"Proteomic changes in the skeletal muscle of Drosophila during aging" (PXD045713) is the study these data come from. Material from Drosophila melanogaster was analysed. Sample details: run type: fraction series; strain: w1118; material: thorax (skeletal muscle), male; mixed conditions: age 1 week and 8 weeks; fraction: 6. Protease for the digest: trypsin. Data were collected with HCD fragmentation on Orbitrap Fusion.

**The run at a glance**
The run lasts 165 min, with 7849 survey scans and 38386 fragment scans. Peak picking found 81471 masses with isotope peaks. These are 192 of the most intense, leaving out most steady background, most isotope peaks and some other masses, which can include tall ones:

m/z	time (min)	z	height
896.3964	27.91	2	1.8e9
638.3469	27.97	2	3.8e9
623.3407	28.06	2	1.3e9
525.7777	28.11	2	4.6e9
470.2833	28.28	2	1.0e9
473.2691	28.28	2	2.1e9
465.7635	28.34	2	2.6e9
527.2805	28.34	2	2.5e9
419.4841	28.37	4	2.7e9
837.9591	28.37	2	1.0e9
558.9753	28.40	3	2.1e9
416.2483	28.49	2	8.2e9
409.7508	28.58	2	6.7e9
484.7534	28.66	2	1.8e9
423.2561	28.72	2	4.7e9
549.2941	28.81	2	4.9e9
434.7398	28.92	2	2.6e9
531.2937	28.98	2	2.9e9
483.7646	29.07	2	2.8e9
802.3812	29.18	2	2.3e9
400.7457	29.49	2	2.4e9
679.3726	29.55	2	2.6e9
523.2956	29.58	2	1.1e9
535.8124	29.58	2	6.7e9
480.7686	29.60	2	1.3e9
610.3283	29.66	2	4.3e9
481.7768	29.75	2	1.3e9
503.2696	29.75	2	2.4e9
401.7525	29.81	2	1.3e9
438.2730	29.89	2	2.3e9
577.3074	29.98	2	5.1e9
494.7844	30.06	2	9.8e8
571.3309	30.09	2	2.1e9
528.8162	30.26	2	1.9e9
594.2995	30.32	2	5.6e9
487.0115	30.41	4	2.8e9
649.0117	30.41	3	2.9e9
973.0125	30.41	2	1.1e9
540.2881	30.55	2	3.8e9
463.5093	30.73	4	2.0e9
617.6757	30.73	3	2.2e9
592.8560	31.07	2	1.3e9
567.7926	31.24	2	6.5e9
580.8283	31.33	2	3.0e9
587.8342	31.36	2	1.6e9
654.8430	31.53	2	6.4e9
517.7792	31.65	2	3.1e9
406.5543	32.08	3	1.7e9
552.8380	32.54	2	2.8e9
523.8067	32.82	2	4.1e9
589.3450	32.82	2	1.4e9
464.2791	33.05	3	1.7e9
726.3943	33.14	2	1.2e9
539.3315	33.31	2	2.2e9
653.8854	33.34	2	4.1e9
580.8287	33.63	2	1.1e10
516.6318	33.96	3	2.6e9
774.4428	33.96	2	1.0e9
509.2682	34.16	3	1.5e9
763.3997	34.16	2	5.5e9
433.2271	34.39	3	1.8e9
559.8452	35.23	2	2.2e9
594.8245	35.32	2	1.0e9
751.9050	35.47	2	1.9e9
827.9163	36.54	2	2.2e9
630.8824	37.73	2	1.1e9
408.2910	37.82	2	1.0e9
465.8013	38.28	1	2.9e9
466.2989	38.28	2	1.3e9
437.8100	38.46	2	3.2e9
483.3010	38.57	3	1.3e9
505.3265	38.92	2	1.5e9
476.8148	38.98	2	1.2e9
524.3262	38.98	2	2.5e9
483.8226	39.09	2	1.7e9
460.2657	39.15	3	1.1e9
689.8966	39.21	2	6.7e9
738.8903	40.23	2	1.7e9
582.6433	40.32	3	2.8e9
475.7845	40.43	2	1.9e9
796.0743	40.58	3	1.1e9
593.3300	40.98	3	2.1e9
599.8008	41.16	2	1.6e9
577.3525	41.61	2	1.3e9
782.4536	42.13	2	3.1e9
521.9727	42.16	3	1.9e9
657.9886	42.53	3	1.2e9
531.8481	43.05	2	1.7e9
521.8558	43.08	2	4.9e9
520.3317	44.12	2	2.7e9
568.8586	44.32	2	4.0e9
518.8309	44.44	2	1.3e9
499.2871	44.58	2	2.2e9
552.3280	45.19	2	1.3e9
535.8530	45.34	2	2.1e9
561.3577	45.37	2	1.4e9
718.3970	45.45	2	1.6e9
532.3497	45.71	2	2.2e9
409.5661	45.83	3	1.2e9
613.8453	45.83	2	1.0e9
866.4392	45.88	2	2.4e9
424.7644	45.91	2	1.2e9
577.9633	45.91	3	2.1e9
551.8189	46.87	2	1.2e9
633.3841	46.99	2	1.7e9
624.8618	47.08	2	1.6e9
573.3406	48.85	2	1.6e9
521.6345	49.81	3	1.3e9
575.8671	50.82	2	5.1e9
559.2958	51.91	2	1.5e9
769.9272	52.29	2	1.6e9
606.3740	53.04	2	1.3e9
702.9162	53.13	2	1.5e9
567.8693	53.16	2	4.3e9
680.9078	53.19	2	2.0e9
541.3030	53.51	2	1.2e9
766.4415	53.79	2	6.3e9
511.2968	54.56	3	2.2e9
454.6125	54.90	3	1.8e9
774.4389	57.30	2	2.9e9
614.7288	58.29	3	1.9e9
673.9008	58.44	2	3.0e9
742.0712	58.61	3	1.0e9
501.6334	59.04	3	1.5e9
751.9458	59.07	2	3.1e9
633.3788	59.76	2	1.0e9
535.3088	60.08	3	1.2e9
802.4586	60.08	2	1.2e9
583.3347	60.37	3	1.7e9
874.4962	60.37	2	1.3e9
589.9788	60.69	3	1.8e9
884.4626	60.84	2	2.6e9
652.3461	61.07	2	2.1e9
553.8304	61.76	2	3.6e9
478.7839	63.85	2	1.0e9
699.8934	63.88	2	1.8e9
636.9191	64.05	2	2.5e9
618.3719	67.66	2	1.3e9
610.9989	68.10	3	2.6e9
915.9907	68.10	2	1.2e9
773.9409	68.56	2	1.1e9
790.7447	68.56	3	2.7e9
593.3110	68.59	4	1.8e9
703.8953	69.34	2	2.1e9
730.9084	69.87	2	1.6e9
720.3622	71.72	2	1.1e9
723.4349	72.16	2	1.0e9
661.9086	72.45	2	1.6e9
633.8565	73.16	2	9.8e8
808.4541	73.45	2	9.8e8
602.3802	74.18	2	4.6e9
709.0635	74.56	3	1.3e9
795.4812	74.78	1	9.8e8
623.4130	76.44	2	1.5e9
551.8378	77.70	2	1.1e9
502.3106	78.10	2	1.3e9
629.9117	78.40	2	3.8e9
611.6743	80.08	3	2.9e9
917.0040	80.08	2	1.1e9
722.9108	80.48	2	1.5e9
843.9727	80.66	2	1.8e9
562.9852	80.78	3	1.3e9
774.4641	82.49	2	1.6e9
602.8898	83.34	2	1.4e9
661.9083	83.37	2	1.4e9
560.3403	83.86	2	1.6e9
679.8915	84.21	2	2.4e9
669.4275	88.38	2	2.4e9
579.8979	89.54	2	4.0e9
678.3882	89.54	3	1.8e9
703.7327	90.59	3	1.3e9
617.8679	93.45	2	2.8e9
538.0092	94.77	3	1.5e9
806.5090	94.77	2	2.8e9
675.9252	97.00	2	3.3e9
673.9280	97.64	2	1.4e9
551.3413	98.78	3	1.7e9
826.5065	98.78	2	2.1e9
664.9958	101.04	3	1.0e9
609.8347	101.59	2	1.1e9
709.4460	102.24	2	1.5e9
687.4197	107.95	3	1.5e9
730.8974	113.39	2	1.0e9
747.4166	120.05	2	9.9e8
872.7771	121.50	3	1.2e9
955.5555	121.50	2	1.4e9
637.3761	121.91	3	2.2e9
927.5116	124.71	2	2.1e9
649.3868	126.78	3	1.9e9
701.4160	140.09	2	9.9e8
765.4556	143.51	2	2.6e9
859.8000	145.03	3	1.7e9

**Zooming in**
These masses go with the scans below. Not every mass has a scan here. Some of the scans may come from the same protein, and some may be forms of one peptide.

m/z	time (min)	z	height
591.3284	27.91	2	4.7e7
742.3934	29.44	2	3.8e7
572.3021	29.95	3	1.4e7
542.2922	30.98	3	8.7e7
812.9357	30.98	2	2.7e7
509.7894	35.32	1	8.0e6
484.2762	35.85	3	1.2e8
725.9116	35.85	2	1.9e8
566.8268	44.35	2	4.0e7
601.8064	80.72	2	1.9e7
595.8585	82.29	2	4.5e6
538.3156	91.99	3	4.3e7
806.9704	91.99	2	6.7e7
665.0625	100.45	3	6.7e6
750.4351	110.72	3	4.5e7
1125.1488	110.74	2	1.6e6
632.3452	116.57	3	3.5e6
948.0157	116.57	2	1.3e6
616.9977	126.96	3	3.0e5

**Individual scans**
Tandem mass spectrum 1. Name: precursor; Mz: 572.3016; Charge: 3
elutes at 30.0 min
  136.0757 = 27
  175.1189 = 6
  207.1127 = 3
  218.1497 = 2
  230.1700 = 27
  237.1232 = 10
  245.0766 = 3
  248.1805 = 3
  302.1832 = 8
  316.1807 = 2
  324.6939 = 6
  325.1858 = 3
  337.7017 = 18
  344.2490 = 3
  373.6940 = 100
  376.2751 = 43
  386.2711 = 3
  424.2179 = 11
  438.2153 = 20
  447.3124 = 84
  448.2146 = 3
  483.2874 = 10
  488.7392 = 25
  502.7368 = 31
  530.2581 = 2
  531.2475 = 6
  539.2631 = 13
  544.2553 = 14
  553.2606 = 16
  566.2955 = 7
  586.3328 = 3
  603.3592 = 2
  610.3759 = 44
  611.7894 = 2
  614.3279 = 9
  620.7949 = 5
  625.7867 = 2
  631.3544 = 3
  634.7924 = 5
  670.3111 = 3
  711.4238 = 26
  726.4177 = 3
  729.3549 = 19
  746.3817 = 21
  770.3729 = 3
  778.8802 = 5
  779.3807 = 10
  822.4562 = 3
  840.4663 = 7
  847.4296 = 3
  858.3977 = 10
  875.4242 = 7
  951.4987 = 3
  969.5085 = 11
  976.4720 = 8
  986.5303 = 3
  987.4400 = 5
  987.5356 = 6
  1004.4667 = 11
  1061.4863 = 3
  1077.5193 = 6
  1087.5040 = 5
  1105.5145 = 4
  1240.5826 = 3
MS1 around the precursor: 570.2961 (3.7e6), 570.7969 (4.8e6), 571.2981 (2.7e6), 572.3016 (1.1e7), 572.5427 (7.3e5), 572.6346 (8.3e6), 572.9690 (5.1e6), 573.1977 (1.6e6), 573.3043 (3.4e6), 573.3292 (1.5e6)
Peak annotations:
b(5)^2 373.6940
y(2) 447.3124
y(3) 610.3759
y(1) 376.2751
b(7)^2 502.7368
Y immonium 136.0757
tag ion 230.1700
y(4) 711.4238
b(5) 746.3817
b(6)^2 438.2153
b(5)-NH3 729.3549
b(8)^2 553.2606
b(8)-H2O^2 544.2553
b(7) 1004.4667
y(6) 969.5085
b(6)-NH3 858.3977
b(3)-NH3 483.2874
b(4)-NH3 614.3279
a(7) 976.4720
b(6) 875.4242
prec-H2O^3 566.2955
y(5) 840.4663
a(8) 1077.5193
b(8)-H2O 1087.5040
b(7)-NH3 987.4400
b(9)^2 634.7924
b(8) 1105.5145
y(5)-H2O 822.4562
a(6) 847.4296
y(6)-H2O 951.4987
b(1) 386.2711
b(4) 631.3544
b(10)^2 670.3111
internal DE 245.0766
b(4)^2 316.1807
a(4) 603.3592
b(9)-H2O^2 625.7867
First choice: [TMT6plex]-RGGMDEETYAK[TMT6plex] (confident, 99%)
Source protein: LD44221p (CG11005, Q8SX57)

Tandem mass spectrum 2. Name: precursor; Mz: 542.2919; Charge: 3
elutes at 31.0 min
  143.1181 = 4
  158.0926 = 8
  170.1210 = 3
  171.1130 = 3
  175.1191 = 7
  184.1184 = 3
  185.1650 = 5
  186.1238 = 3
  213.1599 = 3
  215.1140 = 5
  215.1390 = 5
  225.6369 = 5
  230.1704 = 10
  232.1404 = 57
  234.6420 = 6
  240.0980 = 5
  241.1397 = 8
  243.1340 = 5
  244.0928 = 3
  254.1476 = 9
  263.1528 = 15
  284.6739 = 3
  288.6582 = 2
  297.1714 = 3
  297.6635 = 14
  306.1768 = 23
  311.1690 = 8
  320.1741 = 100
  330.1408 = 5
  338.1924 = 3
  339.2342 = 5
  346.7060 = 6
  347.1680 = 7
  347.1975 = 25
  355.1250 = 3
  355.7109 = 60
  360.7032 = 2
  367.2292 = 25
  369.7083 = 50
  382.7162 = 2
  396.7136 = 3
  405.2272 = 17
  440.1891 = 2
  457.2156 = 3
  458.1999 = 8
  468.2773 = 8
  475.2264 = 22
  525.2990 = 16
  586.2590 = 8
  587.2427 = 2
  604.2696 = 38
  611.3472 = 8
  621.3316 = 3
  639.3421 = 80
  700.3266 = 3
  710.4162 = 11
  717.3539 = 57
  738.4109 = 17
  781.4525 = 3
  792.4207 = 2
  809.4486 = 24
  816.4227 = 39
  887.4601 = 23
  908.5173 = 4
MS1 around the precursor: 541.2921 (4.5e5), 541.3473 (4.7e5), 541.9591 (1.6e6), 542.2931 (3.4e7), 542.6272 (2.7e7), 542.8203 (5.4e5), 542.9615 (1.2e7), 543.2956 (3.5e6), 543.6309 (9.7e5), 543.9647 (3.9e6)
Peak annotations:
b(4)^2 320.1741
b(4) 639.3421
y(2) 232.1404
y(6) 717.3539
b(5)^2 369.7083
y(7) 816.4227
y(5) 604.2696
b(1) 367.2292
b(6) 809.4486
y(8) 887.4601
y(4) 475.2264
b(6)^2 405.2272
b(5) 738.4109
b(3) 525.2990
b(3)^2 263.1528
a(5) 710.4162
tag ion 230.1704
b(3)-H2O^2 254.1476
a(4) 611.3472
y(4)-NH3 458.1999
y(5)-H2O 586.2590
y(1)-NH3 158.0926
b(4)-H2O^2 311.1690
b(2) 468.2773
y(3) 347.1680
y(1) 175.1191
b(2)^2 234.6420
b(2)-H2O^2 225.6369
internal VL-CO 185.1650
y(3)-NH3 330.1408
a(1) 339.2342
y(2)-NH3 215.1140
internal LE-CO 215.1390
internal LE 243.1340
b(7) 908.5173
internal VA-CO 143.1181
b(4)-H2O 621.3316
internal VA 171.1130
y(4)-H2O 457.2156
internal VL 213.1599
a(6) 781.4525
y(6)-NH3 700.3266
b(1)^2 184.1184
internal QD 244.0928
b(6)-NH3^2 396.7136
b(5)-H2O^2 360.7032
b(6)-NH3 792.4207
y(5)-NH3 587.2427
First choice: [TMT6plex]-HTGNVAVLEQDGR (confident, 99%)
Source protein: GH17661p (Targ2, Q961L8)

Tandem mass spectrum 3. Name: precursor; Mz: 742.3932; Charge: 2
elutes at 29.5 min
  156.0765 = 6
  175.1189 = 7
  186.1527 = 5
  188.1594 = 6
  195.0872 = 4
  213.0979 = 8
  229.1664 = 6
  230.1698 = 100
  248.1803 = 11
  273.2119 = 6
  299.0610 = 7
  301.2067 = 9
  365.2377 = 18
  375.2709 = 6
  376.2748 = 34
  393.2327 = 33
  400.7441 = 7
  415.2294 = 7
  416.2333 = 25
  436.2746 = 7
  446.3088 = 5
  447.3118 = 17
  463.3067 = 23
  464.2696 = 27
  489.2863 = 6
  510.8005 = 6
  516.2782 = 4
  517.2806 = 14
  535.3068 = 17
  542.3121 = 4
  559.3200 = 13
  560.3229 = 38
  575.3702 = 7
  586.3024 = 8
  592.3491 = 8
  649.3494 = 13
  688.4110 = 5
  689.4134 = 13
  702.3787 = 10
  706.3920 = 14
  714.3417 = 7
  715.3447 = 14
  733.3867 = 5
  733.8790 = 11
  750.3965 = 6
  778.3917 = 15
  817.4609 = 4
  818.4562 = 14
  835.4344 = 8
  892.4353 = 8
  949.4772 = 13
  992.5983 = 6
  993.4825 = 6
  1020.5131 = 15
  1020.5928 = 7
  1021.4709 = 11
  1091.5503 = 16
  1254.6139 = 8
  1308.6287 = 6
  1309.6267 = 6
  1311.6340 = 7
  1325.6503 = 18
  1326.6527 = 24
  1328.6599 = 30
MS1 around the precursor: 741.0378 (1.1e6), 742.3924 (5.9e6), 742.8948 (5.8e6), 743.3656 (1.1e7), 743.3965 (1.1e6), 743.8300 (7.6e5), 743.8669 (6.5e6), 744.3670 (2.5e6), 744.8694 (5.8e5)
Peak annotations:
tag ion 230.1698
y(1) 376.2748
b(1) 393.2327
b(2) 464.2696
y(2) 463.3067
a(1) 365.2377
b(3) 535.3068
y(8) 1091.5503
y(7) 1020.5131
b(5) 778.3917
y(4) 706.3920
y(6) 949.4772
b(4) 649.3494
b(7) 1021.4709
prec-NH3^2 733.8790
y(3) 592.3491
b(6) 892.4353
y(5) 835.4344
a(2) 436.2746
a(5) 750.3965
a(7) 993.4825
prec-H2O^2 733.3867
First choice: [TMT6plex]-YAANENESK[TMT6plex] (confident, 99%)
Source protein: Dipeptidyl peptidase 3 (DppIII, Q9VHR8)

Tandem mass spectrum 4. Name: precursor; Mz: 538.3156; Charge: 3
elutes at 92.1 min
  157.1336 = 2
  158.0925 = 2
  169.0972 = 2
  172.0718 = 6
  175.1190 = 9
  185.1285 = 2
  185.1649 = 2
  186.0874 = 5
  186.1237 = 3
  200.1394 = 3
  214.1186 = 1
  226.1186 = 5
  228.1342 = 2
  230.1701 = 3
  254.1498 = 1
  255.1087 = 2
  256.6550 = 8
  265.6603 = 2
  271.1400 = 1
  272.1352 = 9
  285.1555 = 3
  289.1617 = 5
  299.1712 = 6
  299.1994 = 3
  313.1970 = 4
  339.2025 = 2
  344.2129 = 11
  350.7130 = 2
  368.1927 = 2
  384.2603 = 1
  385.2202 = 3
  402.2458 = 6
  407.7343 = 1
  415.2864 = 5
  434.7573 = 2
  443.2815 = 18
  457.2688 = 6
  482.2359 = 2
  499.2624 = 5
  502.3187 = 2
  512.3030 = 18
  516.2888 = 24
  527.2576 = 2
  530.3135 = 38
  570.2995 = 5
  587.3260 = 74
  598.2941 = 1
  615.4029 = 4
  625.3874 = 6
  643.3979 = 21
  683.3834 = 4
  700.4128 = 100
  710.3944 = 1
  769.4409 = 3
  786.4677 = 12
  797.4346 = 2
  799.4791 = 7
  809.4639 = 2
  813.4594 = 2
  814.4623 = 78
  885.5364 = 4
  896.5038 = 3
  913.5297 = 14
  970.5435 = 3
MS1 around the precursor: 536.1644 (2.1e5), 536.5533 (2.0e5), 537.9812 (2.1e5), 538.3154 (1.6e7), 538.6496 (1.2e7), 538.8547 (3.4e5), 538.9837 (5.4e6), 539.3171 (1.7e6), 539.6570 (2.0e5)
Peak annotations:
b(5) 700.4128
b(6) 814.4623
y(5) 587.3260
b(3) 530.3135
y(4) 516.2888
b(4) 643.3979
b(2) 443.2815
b(3)-H2O 512.3030
b(7) 913.5297
a(6) 786.4677
b(1) 344.2129
y(1) 175.1190
y(2)-NH3 272.1352
y(7) 799.4791
internal LAN 299.1712
y(8)^2 457.2688
b(4)-H2O 625.3874
y(3) 402.2458
internal GN 172.0718
y(4)-NH3 499.2624
y(5)-NH3 570.2995
a(2) 415.2864
y(2) 289.1617
internal AN 186.0874
a(4) 615.4029
a(7) 885.5364
internal NV-CO 186.1237
b(7)-NH3 896.5038
y(9) 970.5435
tag ion 230.1701
internal NI-CO 200.1394
y(3)-NH3 385.2202
internal LGN 285.1555
internal NI 228.1342
internal LA-CO 157.1336
internal LA 185.1285
y(1)-NH3 158.0925
b(6)-NH3 797.4346
a(3) 502.3187
internal GNV 271.1400
internal NV 214.1186
First choice: [TMT6plex]-NVSLGNVLANINR (confident, 99%)
Source protein: Dipeptidyl peptidase 3 (DppIII, Q9VHR8)

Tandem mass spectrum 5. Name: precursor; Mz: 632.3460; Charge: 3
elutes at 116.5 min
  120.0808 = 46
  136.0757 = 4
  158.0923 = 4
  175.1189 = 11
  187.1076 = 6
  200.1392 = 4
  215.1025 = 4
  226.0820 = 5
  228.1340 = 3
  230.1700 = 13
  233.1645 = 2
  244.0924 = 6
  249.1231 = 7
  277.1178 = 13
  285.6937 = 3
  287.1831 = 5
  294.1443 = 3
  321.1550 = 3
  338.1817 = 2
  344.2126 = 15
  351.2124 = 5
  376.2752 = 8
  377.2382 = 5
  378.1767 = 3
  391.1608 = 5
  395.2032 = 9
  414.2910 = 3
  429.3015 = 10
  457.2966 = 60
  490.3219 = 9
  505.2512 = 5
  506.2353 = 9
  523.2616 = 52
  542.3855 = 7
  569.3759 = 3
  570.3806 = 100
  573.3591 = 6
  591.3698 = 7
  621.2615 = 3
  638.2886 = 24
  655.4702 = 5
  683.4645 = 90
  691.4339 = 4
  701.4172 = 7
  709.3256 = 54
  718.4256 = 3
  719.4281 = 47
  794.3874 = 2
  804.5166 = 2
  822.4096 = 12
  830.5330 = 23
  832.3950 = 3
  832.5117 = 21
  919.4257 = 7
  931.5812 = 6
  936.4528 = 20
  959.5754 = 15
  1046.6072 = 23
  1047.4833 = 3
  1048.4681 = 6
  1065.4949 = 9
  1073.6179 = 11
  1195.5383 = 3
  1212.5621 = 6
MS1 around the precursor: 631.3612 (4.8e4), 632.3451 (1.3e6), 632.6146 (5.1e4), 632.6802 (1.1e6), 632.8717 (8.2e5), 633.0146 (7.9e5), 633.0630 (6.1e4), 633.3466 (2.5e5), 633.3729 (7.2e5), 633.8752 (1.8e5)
Peak annotations:
b(3) 570.3806
b(4) 683.4645
b(2) 457.2966
y(6) 709.3256
y(4) 523.2616
F immonium 120.0808
y(5) 638.2886
b(5) 830.5330
y(8) 936.4528
b(6) 959.5754
b(1) 344.2126
tag ion 230.1700
internal FE 277.1178
y(7) 822.4096
y(1) 175.1189
b(7) 1073.6179
a(2) 429.3015
y(4)-NH3 506.2353
y(9) 1065.4949
y(3) 395.2032
internal FE-CO 249.1231
y(8)-NH3 919.4257
a(3) 542.3855
y(9)-NH3 1048.4681
internal EN 244.0924
y(10) 1212.5621
a(6) 931.5812
a(4) 655.4702
internal FEN 391.1608
internal EN-H2O 226.0820
y(4)-H2O 505.2512
y(1)-NH3 158.0923
internal NL-CO 200.1392
Y immonium 136.0757
y(10)-NH3 1195.5383
y(5)-NH3 621.2615
y(2)-NH3 321.1550
y(3)-NH3 378.1767
internal NL 228.1340
y(9)-H2O 1047.4833
y(2) 338.1817
First choice: [TMT6plex]-NLLIFENLADQGYR (confident, 99%)
Source protein: IP12480p (CG9259, Q4V4W6)

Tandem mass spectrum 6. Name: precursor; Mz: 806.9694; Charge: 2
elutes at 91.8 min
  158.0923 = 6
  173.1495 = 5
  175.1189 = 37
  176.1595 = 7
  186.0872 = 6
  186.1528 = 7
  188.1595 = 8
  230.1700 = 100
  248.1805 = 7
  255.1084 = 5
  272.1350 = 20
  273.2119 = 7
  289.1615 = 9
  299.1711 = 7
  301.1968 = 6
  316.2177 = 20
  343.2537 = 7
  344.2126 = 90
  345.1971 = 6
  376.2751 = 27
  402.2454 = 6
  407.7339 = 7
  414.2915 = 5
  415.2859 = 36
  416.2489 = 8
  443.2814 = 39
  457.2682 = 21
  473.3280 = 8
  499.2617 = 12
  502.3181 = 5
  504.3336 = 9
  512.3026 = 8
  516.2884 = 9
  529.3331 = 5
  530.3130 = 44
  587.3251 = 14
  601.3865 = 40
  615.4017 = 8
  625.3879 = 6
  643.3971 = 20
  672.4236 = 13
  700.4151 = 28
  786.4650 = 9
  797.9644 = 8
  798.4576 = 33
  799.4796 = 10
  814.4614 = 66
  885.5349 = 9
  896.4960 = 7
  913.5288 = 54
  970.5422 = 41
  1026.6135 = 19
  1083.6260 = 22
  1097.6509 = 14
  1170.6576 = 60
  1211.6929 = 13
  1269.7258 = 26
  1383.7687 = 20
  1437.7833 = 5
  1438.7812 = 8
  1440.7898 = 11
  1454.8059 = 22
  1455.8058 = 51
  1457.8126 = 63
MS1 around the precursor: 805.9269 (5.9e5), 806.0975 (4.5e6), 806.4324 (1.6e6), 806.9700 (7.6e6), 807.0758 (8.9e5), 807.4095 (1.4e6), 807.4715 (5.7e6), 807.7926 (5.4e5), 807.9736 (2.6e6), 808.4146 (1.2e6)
Same neutral mass as scan 4, in a different charge state and at about the same time. The peaks in common include scan 4's y(1), y(2), y(3), y(4), y(5), y(7), y(8)^2 and y(9).
Peak annotations:
tag ion 230.1700
b(1) 344.2126
b(6) 814.4614
y(11) 1170.6576
b(7) 913.5288
b(3) 530.3130
y(9) 970.5422
b(2) 443.2814
y(1) 175.1189
a(2) 415.2859
prec-NH3^2 798.4576
b(5) 700.4151
y(12) 1269.7258
y(10) 1083.6260
y(8)^2 457.2682
y(2)-NH3 272.1350
a(1) 316.2177
b(4) 643.3971
b(8) 1026.6135
b(9) 1097.6509
y(5) 587.3251
a(5) 672.4236
b(10) 1211.6929
y(4)-NH3 499.2617
y(7) 799.4796
y(2) 289.1615
y(4) 516.2884
a(7) 885.5349
a(6) 786.4650
a(4) 615.4017
b(3)-H2O 512.3026
prec-H2O^2 797.9644
internal LAN 299.1711
b(7)-NH3 896.4960
y(1)-NH3 158.0923
internal AN 186.0872
y(3) 402.2454
b(4)-H2O 625.3879
a(3) 502.3181
First choice: [TMT6plex]-NVSLGNVLANINR (confident, 99%)
Source protein: Dipeptidyl peptidase 3 (DppIII, Q9VHR8)

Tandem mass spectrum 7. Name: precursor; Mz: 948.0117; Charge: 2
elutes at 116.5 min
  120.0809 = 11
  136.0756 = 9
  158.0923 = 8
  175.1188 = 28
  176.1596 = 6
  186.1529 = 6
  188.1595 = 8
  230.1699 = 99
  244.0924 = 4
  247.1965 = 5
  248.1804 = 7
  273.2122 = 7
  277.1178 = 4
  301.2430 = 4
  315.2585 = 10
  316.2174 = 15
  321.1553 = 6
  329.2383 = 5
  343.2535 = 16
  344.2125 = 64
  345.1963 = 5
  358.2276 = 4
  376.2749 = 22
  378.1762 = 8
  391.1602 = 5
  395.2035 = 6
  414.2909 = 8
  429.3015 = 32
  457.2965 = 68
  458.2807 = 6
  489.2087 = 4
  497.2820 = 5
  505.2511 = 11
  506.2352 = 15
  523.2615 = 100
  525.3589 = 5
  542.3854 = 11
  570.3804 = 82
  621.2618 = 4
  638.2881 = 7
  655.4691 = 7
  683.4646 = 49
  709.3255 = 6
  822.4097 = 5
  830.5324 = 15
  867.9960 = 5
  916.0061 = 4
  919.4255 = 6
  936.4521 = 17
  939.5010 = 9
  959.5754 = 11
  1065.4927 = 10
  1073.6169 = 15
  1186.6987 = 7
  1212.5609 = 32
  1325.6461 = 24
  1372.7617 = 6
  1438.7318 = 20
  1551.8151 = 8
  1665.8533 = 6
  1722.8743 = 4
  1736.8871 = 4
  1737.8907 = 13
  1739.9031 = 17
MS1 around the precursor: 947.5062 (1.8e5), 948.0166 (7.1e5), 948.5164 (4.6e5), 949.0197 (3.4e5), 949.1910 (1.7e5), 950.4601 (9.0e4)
Same neutral mass as scan 5, in a different charge state and at about the same time. Shared peaks include that scan's y(3), y(4), y(5), y(6), y(7), y(8), y(9) and y(10).
Peak annotations:
y(4) 523.2615
tag ion 230.1699
b(3) 570.3804
b(2) 457.2965
b(1) 344.2125
b(4) 683.4646
a(2) 429.3015
y(10) 1212.5609
y(1) 175.1188
y(11) 1325.6461
y(12) 1438.7318
y(8) 936.4521
b(7) 1073.6169
b(5) 830.5324
a(1) 316.2174
y(4)-NH3 506.2352
F immonium 120.0809
a(3) 542.3854
y(4)-H2O 505.2511
b(6) 959.5754
y(9) 1065.4927
prec-NH3^2 939.5010
Y immonium 136.0756
y(1)-NH3 158.0923
y(13) 1551.8151
y(3)-NH3 378.1762
y(5) 638.2881
a(4) 655.4691
b(8) 1186.6987
y(3) 395.2035
y(8)-NH3 919.4255
y(2)-NH3 321.1553
y(6) 709.3255
b(10) 1372.7617
internal FEN 391.1602
y(7) 822.4097
internal EN 244.0924
internal FE 277.1178
y(5)-NH3 621.2618
First choice: [TMT6plex]-NLLIFENLADQGYR (confident, 99%)
Source protein: IP12480p (CG9259, Q4V4W6)

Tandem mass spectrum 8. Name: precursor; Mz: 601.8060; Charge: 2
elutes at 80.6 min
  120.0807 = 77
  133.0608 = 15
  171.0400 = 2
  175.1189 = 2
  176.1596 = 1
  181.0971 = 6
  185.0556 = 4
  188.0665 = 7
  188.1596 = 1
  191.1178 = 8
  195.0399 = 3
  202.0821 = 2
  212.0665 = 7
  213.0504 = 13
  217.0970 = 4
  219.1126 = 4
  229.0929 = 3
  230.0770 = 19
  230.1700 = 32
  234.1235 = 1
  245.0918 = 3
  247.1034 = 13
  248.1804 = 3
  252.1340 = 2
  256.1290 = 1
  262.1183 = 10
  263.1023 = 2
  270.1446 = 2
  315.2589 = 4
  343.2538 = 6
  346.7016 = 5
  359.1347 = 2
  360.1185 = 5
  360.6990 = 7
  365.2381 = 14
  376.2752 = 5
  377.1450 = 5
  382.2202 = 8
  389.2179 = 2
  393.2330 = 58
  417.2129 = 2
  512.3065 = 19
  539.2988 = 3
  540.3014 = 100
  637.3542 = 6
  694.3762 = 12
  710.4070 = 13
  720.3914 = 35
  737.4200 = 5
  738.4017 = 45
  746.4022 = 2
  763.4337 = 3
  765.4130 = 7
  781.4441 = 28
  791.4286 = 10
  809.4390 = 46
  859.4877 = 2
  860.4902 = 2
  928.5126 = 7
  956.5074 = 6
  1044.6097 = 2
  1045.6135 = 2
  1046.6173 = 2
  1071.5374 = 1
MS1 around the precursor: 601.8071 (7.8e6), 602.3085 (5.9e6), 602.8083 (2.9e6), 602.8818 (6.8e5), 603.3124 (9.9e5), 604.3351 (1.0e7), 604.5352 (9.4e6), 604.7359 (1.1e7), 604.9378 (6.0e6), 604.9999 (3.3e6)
Peak annotations:
b(2) 540.3014
F immonium 120.0807
b(1) 393.2330
b(5) 809.4390
b(4) 738.4017
b(4)-H2O 720.3914
tag ion 230.1700
a(5) 781.4441
a(2) 512.3065
y(2)-NH3 230.0770
y(1) 133.0608
a(1) 365.2381
y(2) 247.1034
a(4) 710.4070
b(5)-H2O 791.4286
internal FN 262.1183
internal AF-CO 191.1178
a(6) 928.5126
b(3) 637.3542
b(6) 956.5074
y(3)-NH3 377.1450
internal AF 219.1126
y(2)-H2O 229.0929
internal PTA-H2O 252.1340
internal PTA 270.1446
internal FPTA 417.2129
internal FN-CO 234.1235
First choice: [TMT6plex]-YFPTAFNN (confident, 99%)
Source protein: Dipeptidyl peptidase 3 (DppIII, Q9VHR8)

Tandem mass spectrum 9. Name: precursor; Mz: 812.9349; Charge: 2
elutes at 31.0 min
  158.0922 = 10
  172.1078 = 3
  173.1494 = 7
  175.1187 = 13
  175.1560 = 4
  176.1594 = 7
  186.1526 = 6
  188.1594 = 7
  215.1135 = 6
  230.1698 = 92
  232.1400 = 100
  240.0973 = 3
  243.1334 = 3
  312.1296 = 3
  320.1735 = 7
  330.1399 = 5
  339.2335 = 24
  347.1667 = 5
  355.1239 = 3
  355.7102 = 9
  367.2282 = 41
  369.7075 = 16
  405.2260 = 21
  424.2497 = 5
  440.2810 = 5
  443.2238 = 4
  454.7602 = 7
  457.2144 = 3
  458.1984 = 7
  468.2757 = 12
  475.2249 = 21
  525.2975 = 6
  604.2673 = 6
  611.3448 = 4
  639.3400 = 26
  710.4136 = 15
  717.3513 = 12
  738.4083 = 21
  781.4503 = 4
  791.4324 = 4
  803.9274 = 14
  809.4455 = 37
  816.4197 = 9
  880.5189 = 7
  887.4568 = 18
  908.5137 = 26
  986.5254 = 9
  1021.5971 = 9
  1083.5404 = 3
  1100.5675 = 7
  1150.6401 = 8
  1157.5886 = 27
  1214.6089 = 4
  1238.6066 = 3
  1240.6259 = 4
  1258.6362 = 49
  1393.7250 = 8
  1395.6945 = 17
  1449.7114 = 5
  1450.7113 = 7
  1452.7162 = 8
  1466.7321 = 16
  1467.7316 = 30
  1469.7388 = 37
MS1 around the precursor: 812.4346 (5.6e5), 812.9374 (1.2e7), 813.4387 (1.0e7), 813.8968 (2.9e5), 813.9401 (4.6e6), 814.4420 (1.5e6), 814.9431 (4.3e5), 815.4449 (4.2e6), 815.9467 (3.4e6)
Same neutral mass as scan 2, in a different charge state and at about the same time. Shared peaks include that scan's y(1), y(2), y(3), y(4), y(5), y(6), y(7) and y(8).
Peak annotations:
y(2) 232.1400
tag ion 230.1698
y(12) 1258.6362
b(1) 367.2282
b(6) 809.4455
y(11) 1157.5886
b(4) 639.3400
b(7) 908.5137
a(1) 339.2335
b(6)^2 405.2260
b(5) 738.4083
y(4) 475.2249
y(8) 887.4568
a(5) 710.4136
prec-H2O^2 803.9274
y(1) 175.1187
y(6) 717.3513
b(2) 468.2757
y(1)-NH3 158.0922
y(9) 986.5254
y(7) 816.4197
b(8) 1021.5971
b(11) 1393.7250
b(9) 1150.6401
b(7)^2 454.7602
a(7) 880.5189
y(10) 1100.5675
y(4)-NH3 458.1984
y(5) 604.2673
y(2)-NH3 215.1135
b(3) 525.2975
y(3) 347.1667
a(2) 440.2810
y(3)-NH3 330.1399
a(6) 781.4503
a(4) 611.3448
y(12)-H2O 1240.6259
b(6)-H2O 791.4324
internal LE 243.1334
y(10)-NH3 1083.5404
y(4)-H2O 457.2144
First choice: [TMT6plex]-HTGNVAVLEQDGR (confident, 99%)
Source protein: GH17661p (Targ2, Q961L8)

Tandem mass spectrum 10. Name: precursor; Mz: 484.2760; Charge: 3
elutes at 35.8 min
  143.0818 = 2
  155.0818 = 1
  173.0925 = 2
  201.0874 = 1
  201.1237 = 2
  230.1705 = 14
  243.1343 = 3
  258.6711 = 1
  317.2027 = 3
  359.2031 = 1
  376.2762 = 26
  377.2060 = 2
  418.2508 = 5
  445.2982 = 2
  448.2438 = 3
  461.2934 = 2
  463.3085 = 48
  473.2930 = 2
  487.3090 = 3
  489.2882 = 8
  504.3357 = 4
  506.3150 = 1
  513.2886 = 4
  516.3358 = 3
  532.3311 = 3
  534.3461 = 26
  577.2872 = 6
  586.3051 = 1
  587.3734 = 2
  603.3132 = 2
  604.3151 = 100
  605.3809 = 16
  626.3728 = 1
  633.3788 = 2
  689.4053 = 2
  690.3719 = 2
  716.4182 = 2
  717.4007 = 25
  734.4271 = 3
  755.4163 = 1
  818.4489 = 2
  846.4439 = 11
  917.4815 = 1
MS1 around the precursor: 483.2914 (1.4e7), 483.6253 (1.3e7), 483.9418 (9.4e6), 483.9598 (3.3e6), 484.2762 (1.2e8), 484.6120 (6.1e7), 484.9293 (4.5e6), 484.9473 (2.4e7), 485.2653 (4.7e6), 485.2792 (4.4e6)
Peak annotations:
b(4) 604.3151
y(2) 463.3085
y(3) 534.3461
y(1) 376.2762
b(5) 717.4007
y(4) 605.3809
tag ion 230.1705
b(6) 846.4439
b(3) 489.2882
b(2) 418.2508
y(3)-H2O 516.3358
y(5) 734.4271
b(1) 317.2027
internal IE 243.1343
y(5)-H2O 716.4182
a(5) 689.4053
a(6) 818.4489
y(4)-H2O 587.3734
internal TA 173.0925
y(2)-H2O 445.2982
internal AA 143.0818
a(3) 461.2934
internal EA 201.0874
y(3)-H2O^2 258.6711
b(7) 917.4815
y(5)-NH3^2 359.2031
internal TA-H2O 155.0818
b(4)-H2O 586.3051
First choice: [TMT6plex]-STADIEAASK[TMT6plex] (confident, 99%)
Source protein: Dipeptidyl peptidase 3 (DppIII, Q9VHR8)

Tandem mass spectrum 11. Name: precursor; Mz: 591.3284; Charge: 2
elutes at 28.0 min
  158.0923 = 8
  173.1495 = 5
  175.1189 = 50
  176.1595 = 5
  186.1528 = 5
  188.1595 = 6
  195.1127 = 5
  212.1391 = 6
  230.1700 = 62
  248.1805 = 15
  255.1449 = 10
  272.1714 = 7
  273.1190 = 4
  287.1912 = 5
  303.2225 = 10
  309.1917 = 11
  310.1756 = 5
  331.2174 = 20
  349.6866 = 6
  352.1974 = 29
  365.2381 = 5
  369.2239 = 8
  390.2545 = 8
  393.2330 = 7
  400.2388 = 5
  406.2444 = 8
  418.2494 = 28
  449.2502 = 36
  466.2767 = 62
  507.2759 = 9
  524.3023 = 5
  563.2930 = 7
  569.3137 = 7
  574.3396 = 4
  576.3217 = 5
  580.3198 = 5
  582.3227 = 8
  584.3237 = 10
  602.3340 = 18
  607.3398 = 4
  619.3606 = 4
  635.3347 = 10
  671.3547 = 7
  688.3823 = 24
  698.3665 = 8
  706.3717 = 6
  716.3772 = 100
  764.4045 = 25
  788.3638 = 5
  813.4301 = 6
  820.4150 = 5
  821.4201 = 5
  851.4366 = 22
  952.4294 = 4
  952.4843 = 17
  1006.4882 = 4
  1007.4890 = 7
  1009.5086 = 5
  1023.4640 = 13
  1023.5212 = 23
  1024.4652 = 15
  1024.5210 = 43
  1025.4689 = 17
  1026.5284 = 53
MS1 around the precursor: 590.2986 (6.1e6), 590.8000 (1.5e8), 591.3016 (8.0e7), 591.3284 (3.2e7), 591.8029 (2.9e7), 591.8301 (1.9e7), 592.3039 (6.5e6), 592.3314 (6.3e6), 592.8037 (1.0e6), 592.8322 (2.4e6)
Peak annotations:
b(5) 716.3772
y(4) 466.2767
tag ion 230.1700
y(1) 175.1189
y(4)-NH3 449.2502
y(3)-NH3 352.1974
b(2) 418.2494
y(7) 764.4045
a(5) 688.3823
y(8) 851.4366
b(1) 331.2174
b(4) 602.3340
y(2)-NH3 255.1449
a(1) 303.2225
b(4)-H2O 584.3237
y(1)-NH3 158.0923
prec-H2O^2 582.3227
b(5)-H2O 698.3665
a(2) 390.2545
y(3) 369.2239
y(2) 272.1714
y(5)-NH3 563.2930
b(6) 813.4301
internal PP 195.1127
b(2)-H2O 400.2388
y(5) 580.3198
a(4) 574.3396
First choice: [TMT6plex]-TSPSNPPPR (confident, 99%)
Source protein: RIC3 acetylcholine receptor chaperone, isoform C (RIC-3, Q9W2N4)

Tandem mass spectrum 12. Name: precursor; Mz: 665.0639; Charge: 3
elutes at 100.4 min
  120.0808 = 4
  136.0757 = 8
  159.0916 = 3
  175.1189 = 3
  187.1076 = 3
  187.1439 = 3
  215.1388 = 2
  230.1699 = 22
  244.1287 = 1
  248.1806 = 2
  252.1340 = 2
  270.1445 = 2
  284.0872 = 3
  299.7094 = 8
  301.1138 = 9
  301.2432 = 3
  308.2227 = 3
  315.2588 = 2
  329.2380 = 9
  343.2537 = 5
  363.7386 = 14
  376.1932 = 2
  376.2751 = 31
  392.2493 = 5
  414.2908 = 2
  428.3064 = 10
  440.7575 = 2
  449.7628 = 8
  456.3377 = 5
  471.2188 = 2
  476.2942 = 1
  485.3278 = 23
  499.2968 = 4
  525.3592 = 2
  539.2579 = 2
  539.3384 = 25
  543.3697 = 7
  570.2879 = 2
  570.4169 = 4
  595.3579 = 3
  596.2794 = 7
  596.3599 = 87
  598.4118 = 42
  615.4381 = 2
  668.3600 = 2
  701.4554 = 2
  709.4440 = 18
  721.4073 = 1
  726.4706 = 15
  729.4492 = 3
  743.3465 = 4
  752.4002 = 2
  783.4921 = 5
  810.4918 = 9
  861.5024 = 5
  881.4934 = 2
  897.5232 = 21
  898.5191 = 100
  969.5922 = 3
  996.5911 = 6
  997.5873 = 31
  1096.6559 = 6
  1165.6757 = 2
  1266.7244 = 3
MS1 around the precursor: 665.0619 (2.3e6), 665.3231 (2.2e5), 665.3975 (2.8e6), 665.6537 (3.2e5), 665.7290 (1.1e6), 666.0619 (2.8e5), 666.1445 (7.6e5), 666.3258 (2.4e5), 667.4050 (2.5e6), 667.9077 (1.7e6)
Peak annotations:
b(7) 898.5191
y(3) 596.3599
b(4) 598.4118
b(8) 997.5873
y(1) 376.2751
y(2) 539.3384
b(3) 485.3278
tag ion 230.1699
y(6) 897.5232
y(4) 709.4440
b(5) 726.4706
b(2) 428.3064
y(5) 810.4918
b(1) 329.2380
internal QGD 301.1138
Y immonium 136.0757
y(7) 996.5911
b(9) 1096.6559
b(6) 783.4921
a(4) 570.4169
b(11)-H2O 1266.7244
internal VS 187.1076
internal TL-CO 187.1439
a(1) 301.2432
a(8) 969.5922
b(10)-H2O 1165.6757
b(7)-NH3 881.4934
internal TL 215.1388
First choice: [TMT6plex]-VVGLQGDVVSTLGYK[TMT6plex] (confident, 99%)
Source protein: Mitochondrial inner membrane protease subunit 2 (Immp2, Q4QQ12)
Looks chimeric with: [TMT6plex]-LISWYDNEFGYSNR [z=3] - y(1) 175.1189, y(3) 376.1932, b(2) 456.3377, y(4) 539.2579, b(3) 543.3697, y(5) 596.2794, b(4) 729.4492, y(6) 743.3465

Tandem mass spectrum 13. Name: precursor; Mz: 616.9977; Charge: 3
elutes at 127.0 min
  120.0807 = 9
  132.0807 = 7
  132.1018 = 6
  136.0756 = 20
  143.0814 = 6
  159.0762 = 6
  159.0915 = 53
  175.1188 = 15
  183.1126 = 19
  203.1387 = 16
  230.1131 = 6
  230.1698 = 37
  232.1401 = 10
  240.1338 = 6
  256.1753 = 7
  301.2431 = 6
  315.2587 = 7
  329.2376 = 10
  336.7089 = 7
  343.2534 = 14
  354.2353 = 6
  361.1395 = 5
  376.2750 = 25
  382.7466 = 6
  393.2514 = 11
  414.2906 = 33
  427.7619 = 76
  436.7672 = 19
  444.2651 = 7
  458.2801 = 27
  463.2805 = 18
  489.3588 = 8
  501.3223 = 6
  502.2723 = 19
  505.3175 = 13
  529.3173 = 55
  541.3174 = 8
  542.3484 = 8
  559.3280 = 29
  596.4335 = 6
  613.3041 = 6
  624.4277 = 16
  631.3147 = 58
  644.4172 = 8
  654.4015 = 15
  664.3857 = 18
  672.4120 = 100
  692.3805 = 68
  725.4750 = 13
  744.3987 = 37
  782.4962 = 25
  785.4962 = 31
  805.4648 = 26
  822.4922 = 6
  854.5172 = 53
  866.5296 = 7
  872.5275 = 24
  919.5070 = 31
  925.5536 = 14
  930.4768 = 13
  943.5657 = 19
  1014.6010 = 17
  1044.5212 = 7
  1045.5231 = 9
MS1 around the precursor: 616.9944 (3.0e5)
Peak annotations:
b(4) 692.3805
y(5) 631.3147
b(3) 529.3173
W immonium 159.0915
y(6) 744.3987
tag ion 230.1698
b(6) 919.5070
b(2) 458.2801
b(5) 805.4648
Y immonium 136.0756
y(4) 502.2723
a(4) 664.3857
y(1) 175.1188
y(7) 930.4768
b(1) 329.2376
y(8) M+1 1045.5231
y(2)-H2O 256.1753
y(8) 1044.5212
a(1) 301.2431
y(5)-H2O 613.3041
a(3) 501.3223
First choice: [TMT6plex]-VEAYLNWIENNVR (confident, 99%)
Source protein: Melanization protease 1 (MP1, A0A126GUP6)

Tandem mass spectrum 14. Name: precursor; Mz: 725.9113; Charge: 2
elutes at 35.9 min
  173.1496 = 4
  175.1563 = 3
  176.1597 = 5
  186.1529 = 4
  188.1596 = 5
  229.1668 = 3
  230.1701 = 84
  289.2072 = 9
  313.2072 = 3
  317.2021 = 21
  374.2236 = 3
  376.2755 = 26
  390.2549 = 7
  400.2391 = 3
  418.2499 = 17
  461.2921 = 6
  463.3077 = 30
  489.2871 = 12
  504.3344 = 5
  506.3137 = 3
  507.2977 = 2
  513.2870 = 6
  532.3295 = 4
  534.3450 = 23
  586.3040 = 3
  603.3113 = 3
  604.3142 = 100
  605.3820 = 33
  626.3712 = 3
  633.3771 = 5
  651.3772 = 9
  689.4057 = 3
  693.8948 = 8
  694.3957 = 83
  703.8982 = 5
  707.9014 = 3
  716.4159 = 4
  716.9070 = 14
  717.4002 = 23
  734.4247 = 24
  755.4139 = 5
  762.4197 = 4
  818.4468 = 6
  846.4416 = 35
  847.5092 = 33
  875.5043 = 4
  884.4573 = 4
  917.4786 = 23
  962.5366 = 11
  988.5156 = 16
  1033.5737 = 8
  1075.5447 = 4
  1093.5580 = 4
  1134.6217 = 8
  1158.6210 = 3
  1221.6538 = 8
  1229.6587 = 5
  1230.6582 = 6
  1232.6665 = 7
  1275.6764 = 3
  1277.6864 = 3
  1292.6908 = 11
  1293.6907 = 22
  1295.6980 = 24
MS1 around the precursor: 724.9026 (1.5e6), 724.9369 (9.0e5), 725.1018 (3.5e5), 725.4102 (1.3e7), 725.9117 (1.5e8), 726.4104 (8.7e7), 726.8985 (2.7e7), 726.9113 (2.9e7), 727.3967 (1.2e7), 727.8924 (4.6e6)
Same neutral mass as scan 10, at another charge and at about the same time. The peaks in common include that scan's b(5), b(6), b(7), y(1), y(2), y(3), y(4) and y(5).
Peak annotations:
b(4) 604.3142
tag ion 230.1701
b(6) 846.4416
y(6) 847.5092
y(4) 605.3820
y(2) 463.3077
y(1) 376.2755
y(5) 734.4247
b(5) 717.4002
b(7) 917.4786
y(3) 534.3450
b(1) 317.2021
b(2) 418.2499
b(8) 988.5156
prec-H2O^2 716.9070
b(3) 489.2871
y(7) 962.5366
a(1) 289.2072
y(8) 1033.5737
y(9) 1134.6217
a(2) 390.2549
a(3) 461.2921
a(6) 818.4468
y(5)-H2O 716.4159
b(9) 1075.5447
a(5) 689.4057
b(4)-H2O 586.3040
b(2)-H2O 400.2391
First choice: [TMT6plex]-STADIEAASK[TMT6plex] (confident, 99%)
Source protein: Dipeptidyl peptidase 3 (DppIII, Q9VHR8)

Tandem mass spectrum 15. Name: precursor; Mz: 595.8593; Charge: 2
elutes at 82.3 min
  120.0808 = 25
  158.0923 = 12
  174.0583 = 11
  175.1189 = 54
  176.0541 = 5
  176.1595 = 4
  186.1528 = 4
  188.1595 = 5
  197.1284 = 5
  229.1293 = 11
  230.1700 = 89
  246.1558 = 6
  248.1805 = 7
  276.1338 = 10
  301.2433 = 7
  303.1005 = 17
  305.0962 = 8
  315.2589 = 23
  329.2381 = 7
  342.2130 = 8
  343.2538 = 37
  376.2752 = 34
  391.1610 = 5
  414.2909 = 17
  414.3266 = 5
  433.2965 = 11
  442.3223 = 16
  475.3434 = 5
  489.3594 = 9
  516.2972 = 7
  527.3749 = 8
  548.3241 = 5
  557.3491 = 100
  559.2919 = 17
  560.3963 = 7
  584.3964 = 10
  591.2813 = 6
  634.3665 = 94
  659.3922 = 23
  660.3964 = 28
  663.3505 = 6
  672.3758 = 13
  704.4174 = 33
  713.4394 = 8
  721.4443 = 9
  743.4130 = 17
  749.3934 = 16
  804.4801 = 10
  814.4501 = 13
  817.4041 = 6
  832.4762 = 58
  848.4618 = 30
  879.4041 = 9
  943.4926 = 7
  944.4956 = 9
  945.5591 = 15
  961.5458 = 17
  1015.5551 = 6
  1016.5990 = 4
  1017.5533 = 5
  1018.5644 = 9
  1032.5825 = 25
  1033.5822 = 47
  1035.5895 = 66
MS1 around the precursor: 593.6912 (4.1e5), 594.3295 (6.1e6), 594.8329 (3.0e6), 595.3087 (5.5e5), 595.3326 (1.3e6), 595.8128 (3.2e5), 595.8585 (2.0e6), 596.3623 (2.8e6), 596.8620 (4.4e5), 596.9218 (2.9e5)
Peak annotations:
b(3) 557.3491
y(5) 634.3665
tag ion 230.1700
b(5) 832.4762
y(1) 175.1189
b(1) 343.2538
b(4) 704.4174
y(7) 848.4618
F immonium 120.0808
a(1) 315.2589
b(2) 442.3223
y(6) 749.3934
b(6) 945.5591
y(1)-NH3 158.0923
y(2)-NH3 229.1293
a(5) 804.4801
internal FQ 276.1338
y(3)-NH3 342.2130
y(2) 246.1558
internal DFQ 391.1610
a(2) 414.3266
b(7) 1016.5990
First choice: [TMT6plex]-LVDFQLAR (confident, 99%)
Source protein: IP12480p (CG9259, Q4V4W6)

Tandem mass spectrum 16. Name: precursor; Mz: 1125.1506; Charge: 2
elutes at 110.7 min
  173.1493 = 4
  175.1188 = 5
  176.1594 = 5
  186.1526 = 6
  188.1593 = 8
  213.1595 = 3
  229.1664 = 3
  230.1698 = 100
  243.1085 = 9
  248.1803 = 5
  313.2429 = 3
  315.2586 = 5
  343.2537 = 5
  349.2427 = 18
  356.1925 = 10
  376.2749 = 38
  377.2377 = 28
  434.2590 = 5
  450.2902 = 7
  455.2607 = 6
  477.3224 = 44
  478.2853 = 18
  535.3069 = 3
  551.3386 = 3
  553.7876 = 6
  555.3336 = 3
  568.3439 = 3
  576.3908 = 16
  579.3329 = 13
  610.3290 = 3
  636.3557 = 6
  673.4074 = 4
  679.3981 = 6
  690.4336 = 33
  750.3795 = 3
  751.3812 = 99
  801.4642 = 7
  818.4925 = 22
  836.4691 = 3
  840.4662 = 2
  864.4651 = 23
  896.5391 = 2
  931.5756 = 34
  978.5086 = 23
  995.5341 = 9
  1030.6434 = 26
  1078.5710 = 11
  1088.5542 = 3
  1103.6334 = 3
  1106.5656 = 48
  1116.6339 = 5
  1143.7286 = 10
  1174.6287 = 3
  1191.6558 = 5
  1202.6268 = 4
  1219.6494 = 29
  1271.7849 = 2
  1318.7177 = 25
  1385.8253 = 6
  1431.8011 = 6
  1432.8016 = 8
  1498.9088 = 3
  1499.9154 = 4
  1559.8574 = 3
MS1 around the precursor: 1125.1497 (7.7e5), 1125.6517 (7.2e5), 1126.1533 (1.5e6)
Peak annotations:
tag ion 230.1698
b(5) 751.3812
b(8) 1106.5656
y(2) 477.3224
y(1) 376.2749
y(6) 931.5756
y(4) 690.4336
b(9) 1219.6494
b(1) 377.2377
y(7) 1030.6434
b(10) 1318.7177
b(7) 978.5086
b(6) 864.4651
y(5) 818.4925
a(1) 349.2427
b(2) 478.2853
y(3) 576.3908
b(3) 579.3329
a(8) 1078.5710
y(8) 1143.7286
internal INQ 356.1925
internal NQ 243.1085
b(11) M+1 1432.8016
y(5)-NH3 801.4642
a(2) 450.2902
b(11) 1431.8011
internal NQIV 455.2607
b(4) 636.3557
y(10) 1385.8253
prec-NH3^2 1116.6339
a(9) 1191.6558
y(4)-NH3 673.4074
b(9)-NH3 1202.6268
y(11) M+1 1499.9154
a(3) 551.3386
y(11) 1498.9088
b(8)-H2O 1088.5542
b(12) 1559.8574
a(6) 836.4691
internal IV 213.1595
y(9) 1271.7849
First choice: [TMT6plex]-FTTGDINQIVLQNVTK[TMT6plex] (confident, 99%)
Source protein: V-type proton ATPase subunit D 2 (Vha36-3, Q9NEF6)

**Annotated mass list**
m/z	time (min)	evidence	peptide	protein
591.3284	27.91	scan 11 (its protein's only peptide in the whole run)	[TMT6plex]-TSPSNPPPR	RIC-3 (rests on one peptide)
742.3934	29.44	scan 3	[TMT6plex]-YAANENESK[TMT6plex]	DppIII
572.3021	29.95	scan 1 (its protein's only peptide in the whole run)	[TMT6plex]-RGGMDEETYAK[TMT6plex]	LD44221p (Q8SX57) (rests on one peptide)
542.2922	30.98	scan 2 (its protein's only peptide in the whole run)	[TMT6plex]-HTGNVAVLEQDGR	Targ2 (rests on one peptide)
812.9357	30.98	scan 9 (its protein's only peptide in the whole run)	[TMT6plex]-HTGNVAVLEQDGR	Targ2 (rests on one peptide)
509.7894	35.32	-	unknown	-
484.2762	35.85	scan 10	[TMT6plex]-STADIEAASK[TMT6plex]	DppIII
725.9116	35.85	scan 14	[TMT6plex]-STADIEAASK[TMT6plex]	DppIII
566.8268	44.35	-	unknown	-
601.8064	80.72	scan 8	[TMT6plex]-YFPTAFNN	DppIII
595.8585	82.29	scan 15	[TMT6plex]-LVDFQLAR	IP12480p (Q4V4W6)
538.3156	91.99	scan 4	[TMT6plex]-NVSLGNVLANINR	DppIII
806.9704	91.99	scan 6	[TMT6plex]-NVSLGNVLANINR	DppIII
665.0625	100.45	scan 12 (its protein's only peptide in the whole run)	[TMT6plex]-VVGLQGDVVSTLGYK[TMT6plex]	Immp2 (rests on one peptide)
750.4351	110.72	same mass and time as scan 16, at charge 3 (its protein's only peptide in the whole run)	[TMT6plex]-FTTGDINQIVLQNVTK[TMT6plex]	Vha36-3 (rests on one peptide)
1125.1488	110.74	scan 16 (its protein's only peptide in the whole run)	[TMT6plex]-FTTGDINQIVLQNVTK[TMT6plex]	Vha36-3 (rests on one peptide)
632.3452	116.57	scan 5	[TMT6plex]-NLLIFENLADQGYR	IP12480p (Q4V4W6)
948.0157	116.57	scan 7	[TMT6plex]-NLLIFENLADQGYR	IP12480p (Q4V4W6)
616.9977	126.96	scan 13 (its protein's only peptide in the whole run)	[TMT6plex]-VEAYLNWIENNVR	MP1 (rests on one peptide)

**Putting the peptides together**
- Scans 3, 4, 6, 8, 10 and 14: 4 peptides of Dipeptidyl peptidase 3 (DppIII, Q9VHR8). These scans cover residues 326-334, 464-476, 685-694 and 779-786 of its 786 residues.
- Scans 5, 7 and 15: 2 peptides of IP12480p (CG9259, Q4V4W6). These scans cover residues 138-151 and 292-299 of its 435 residues.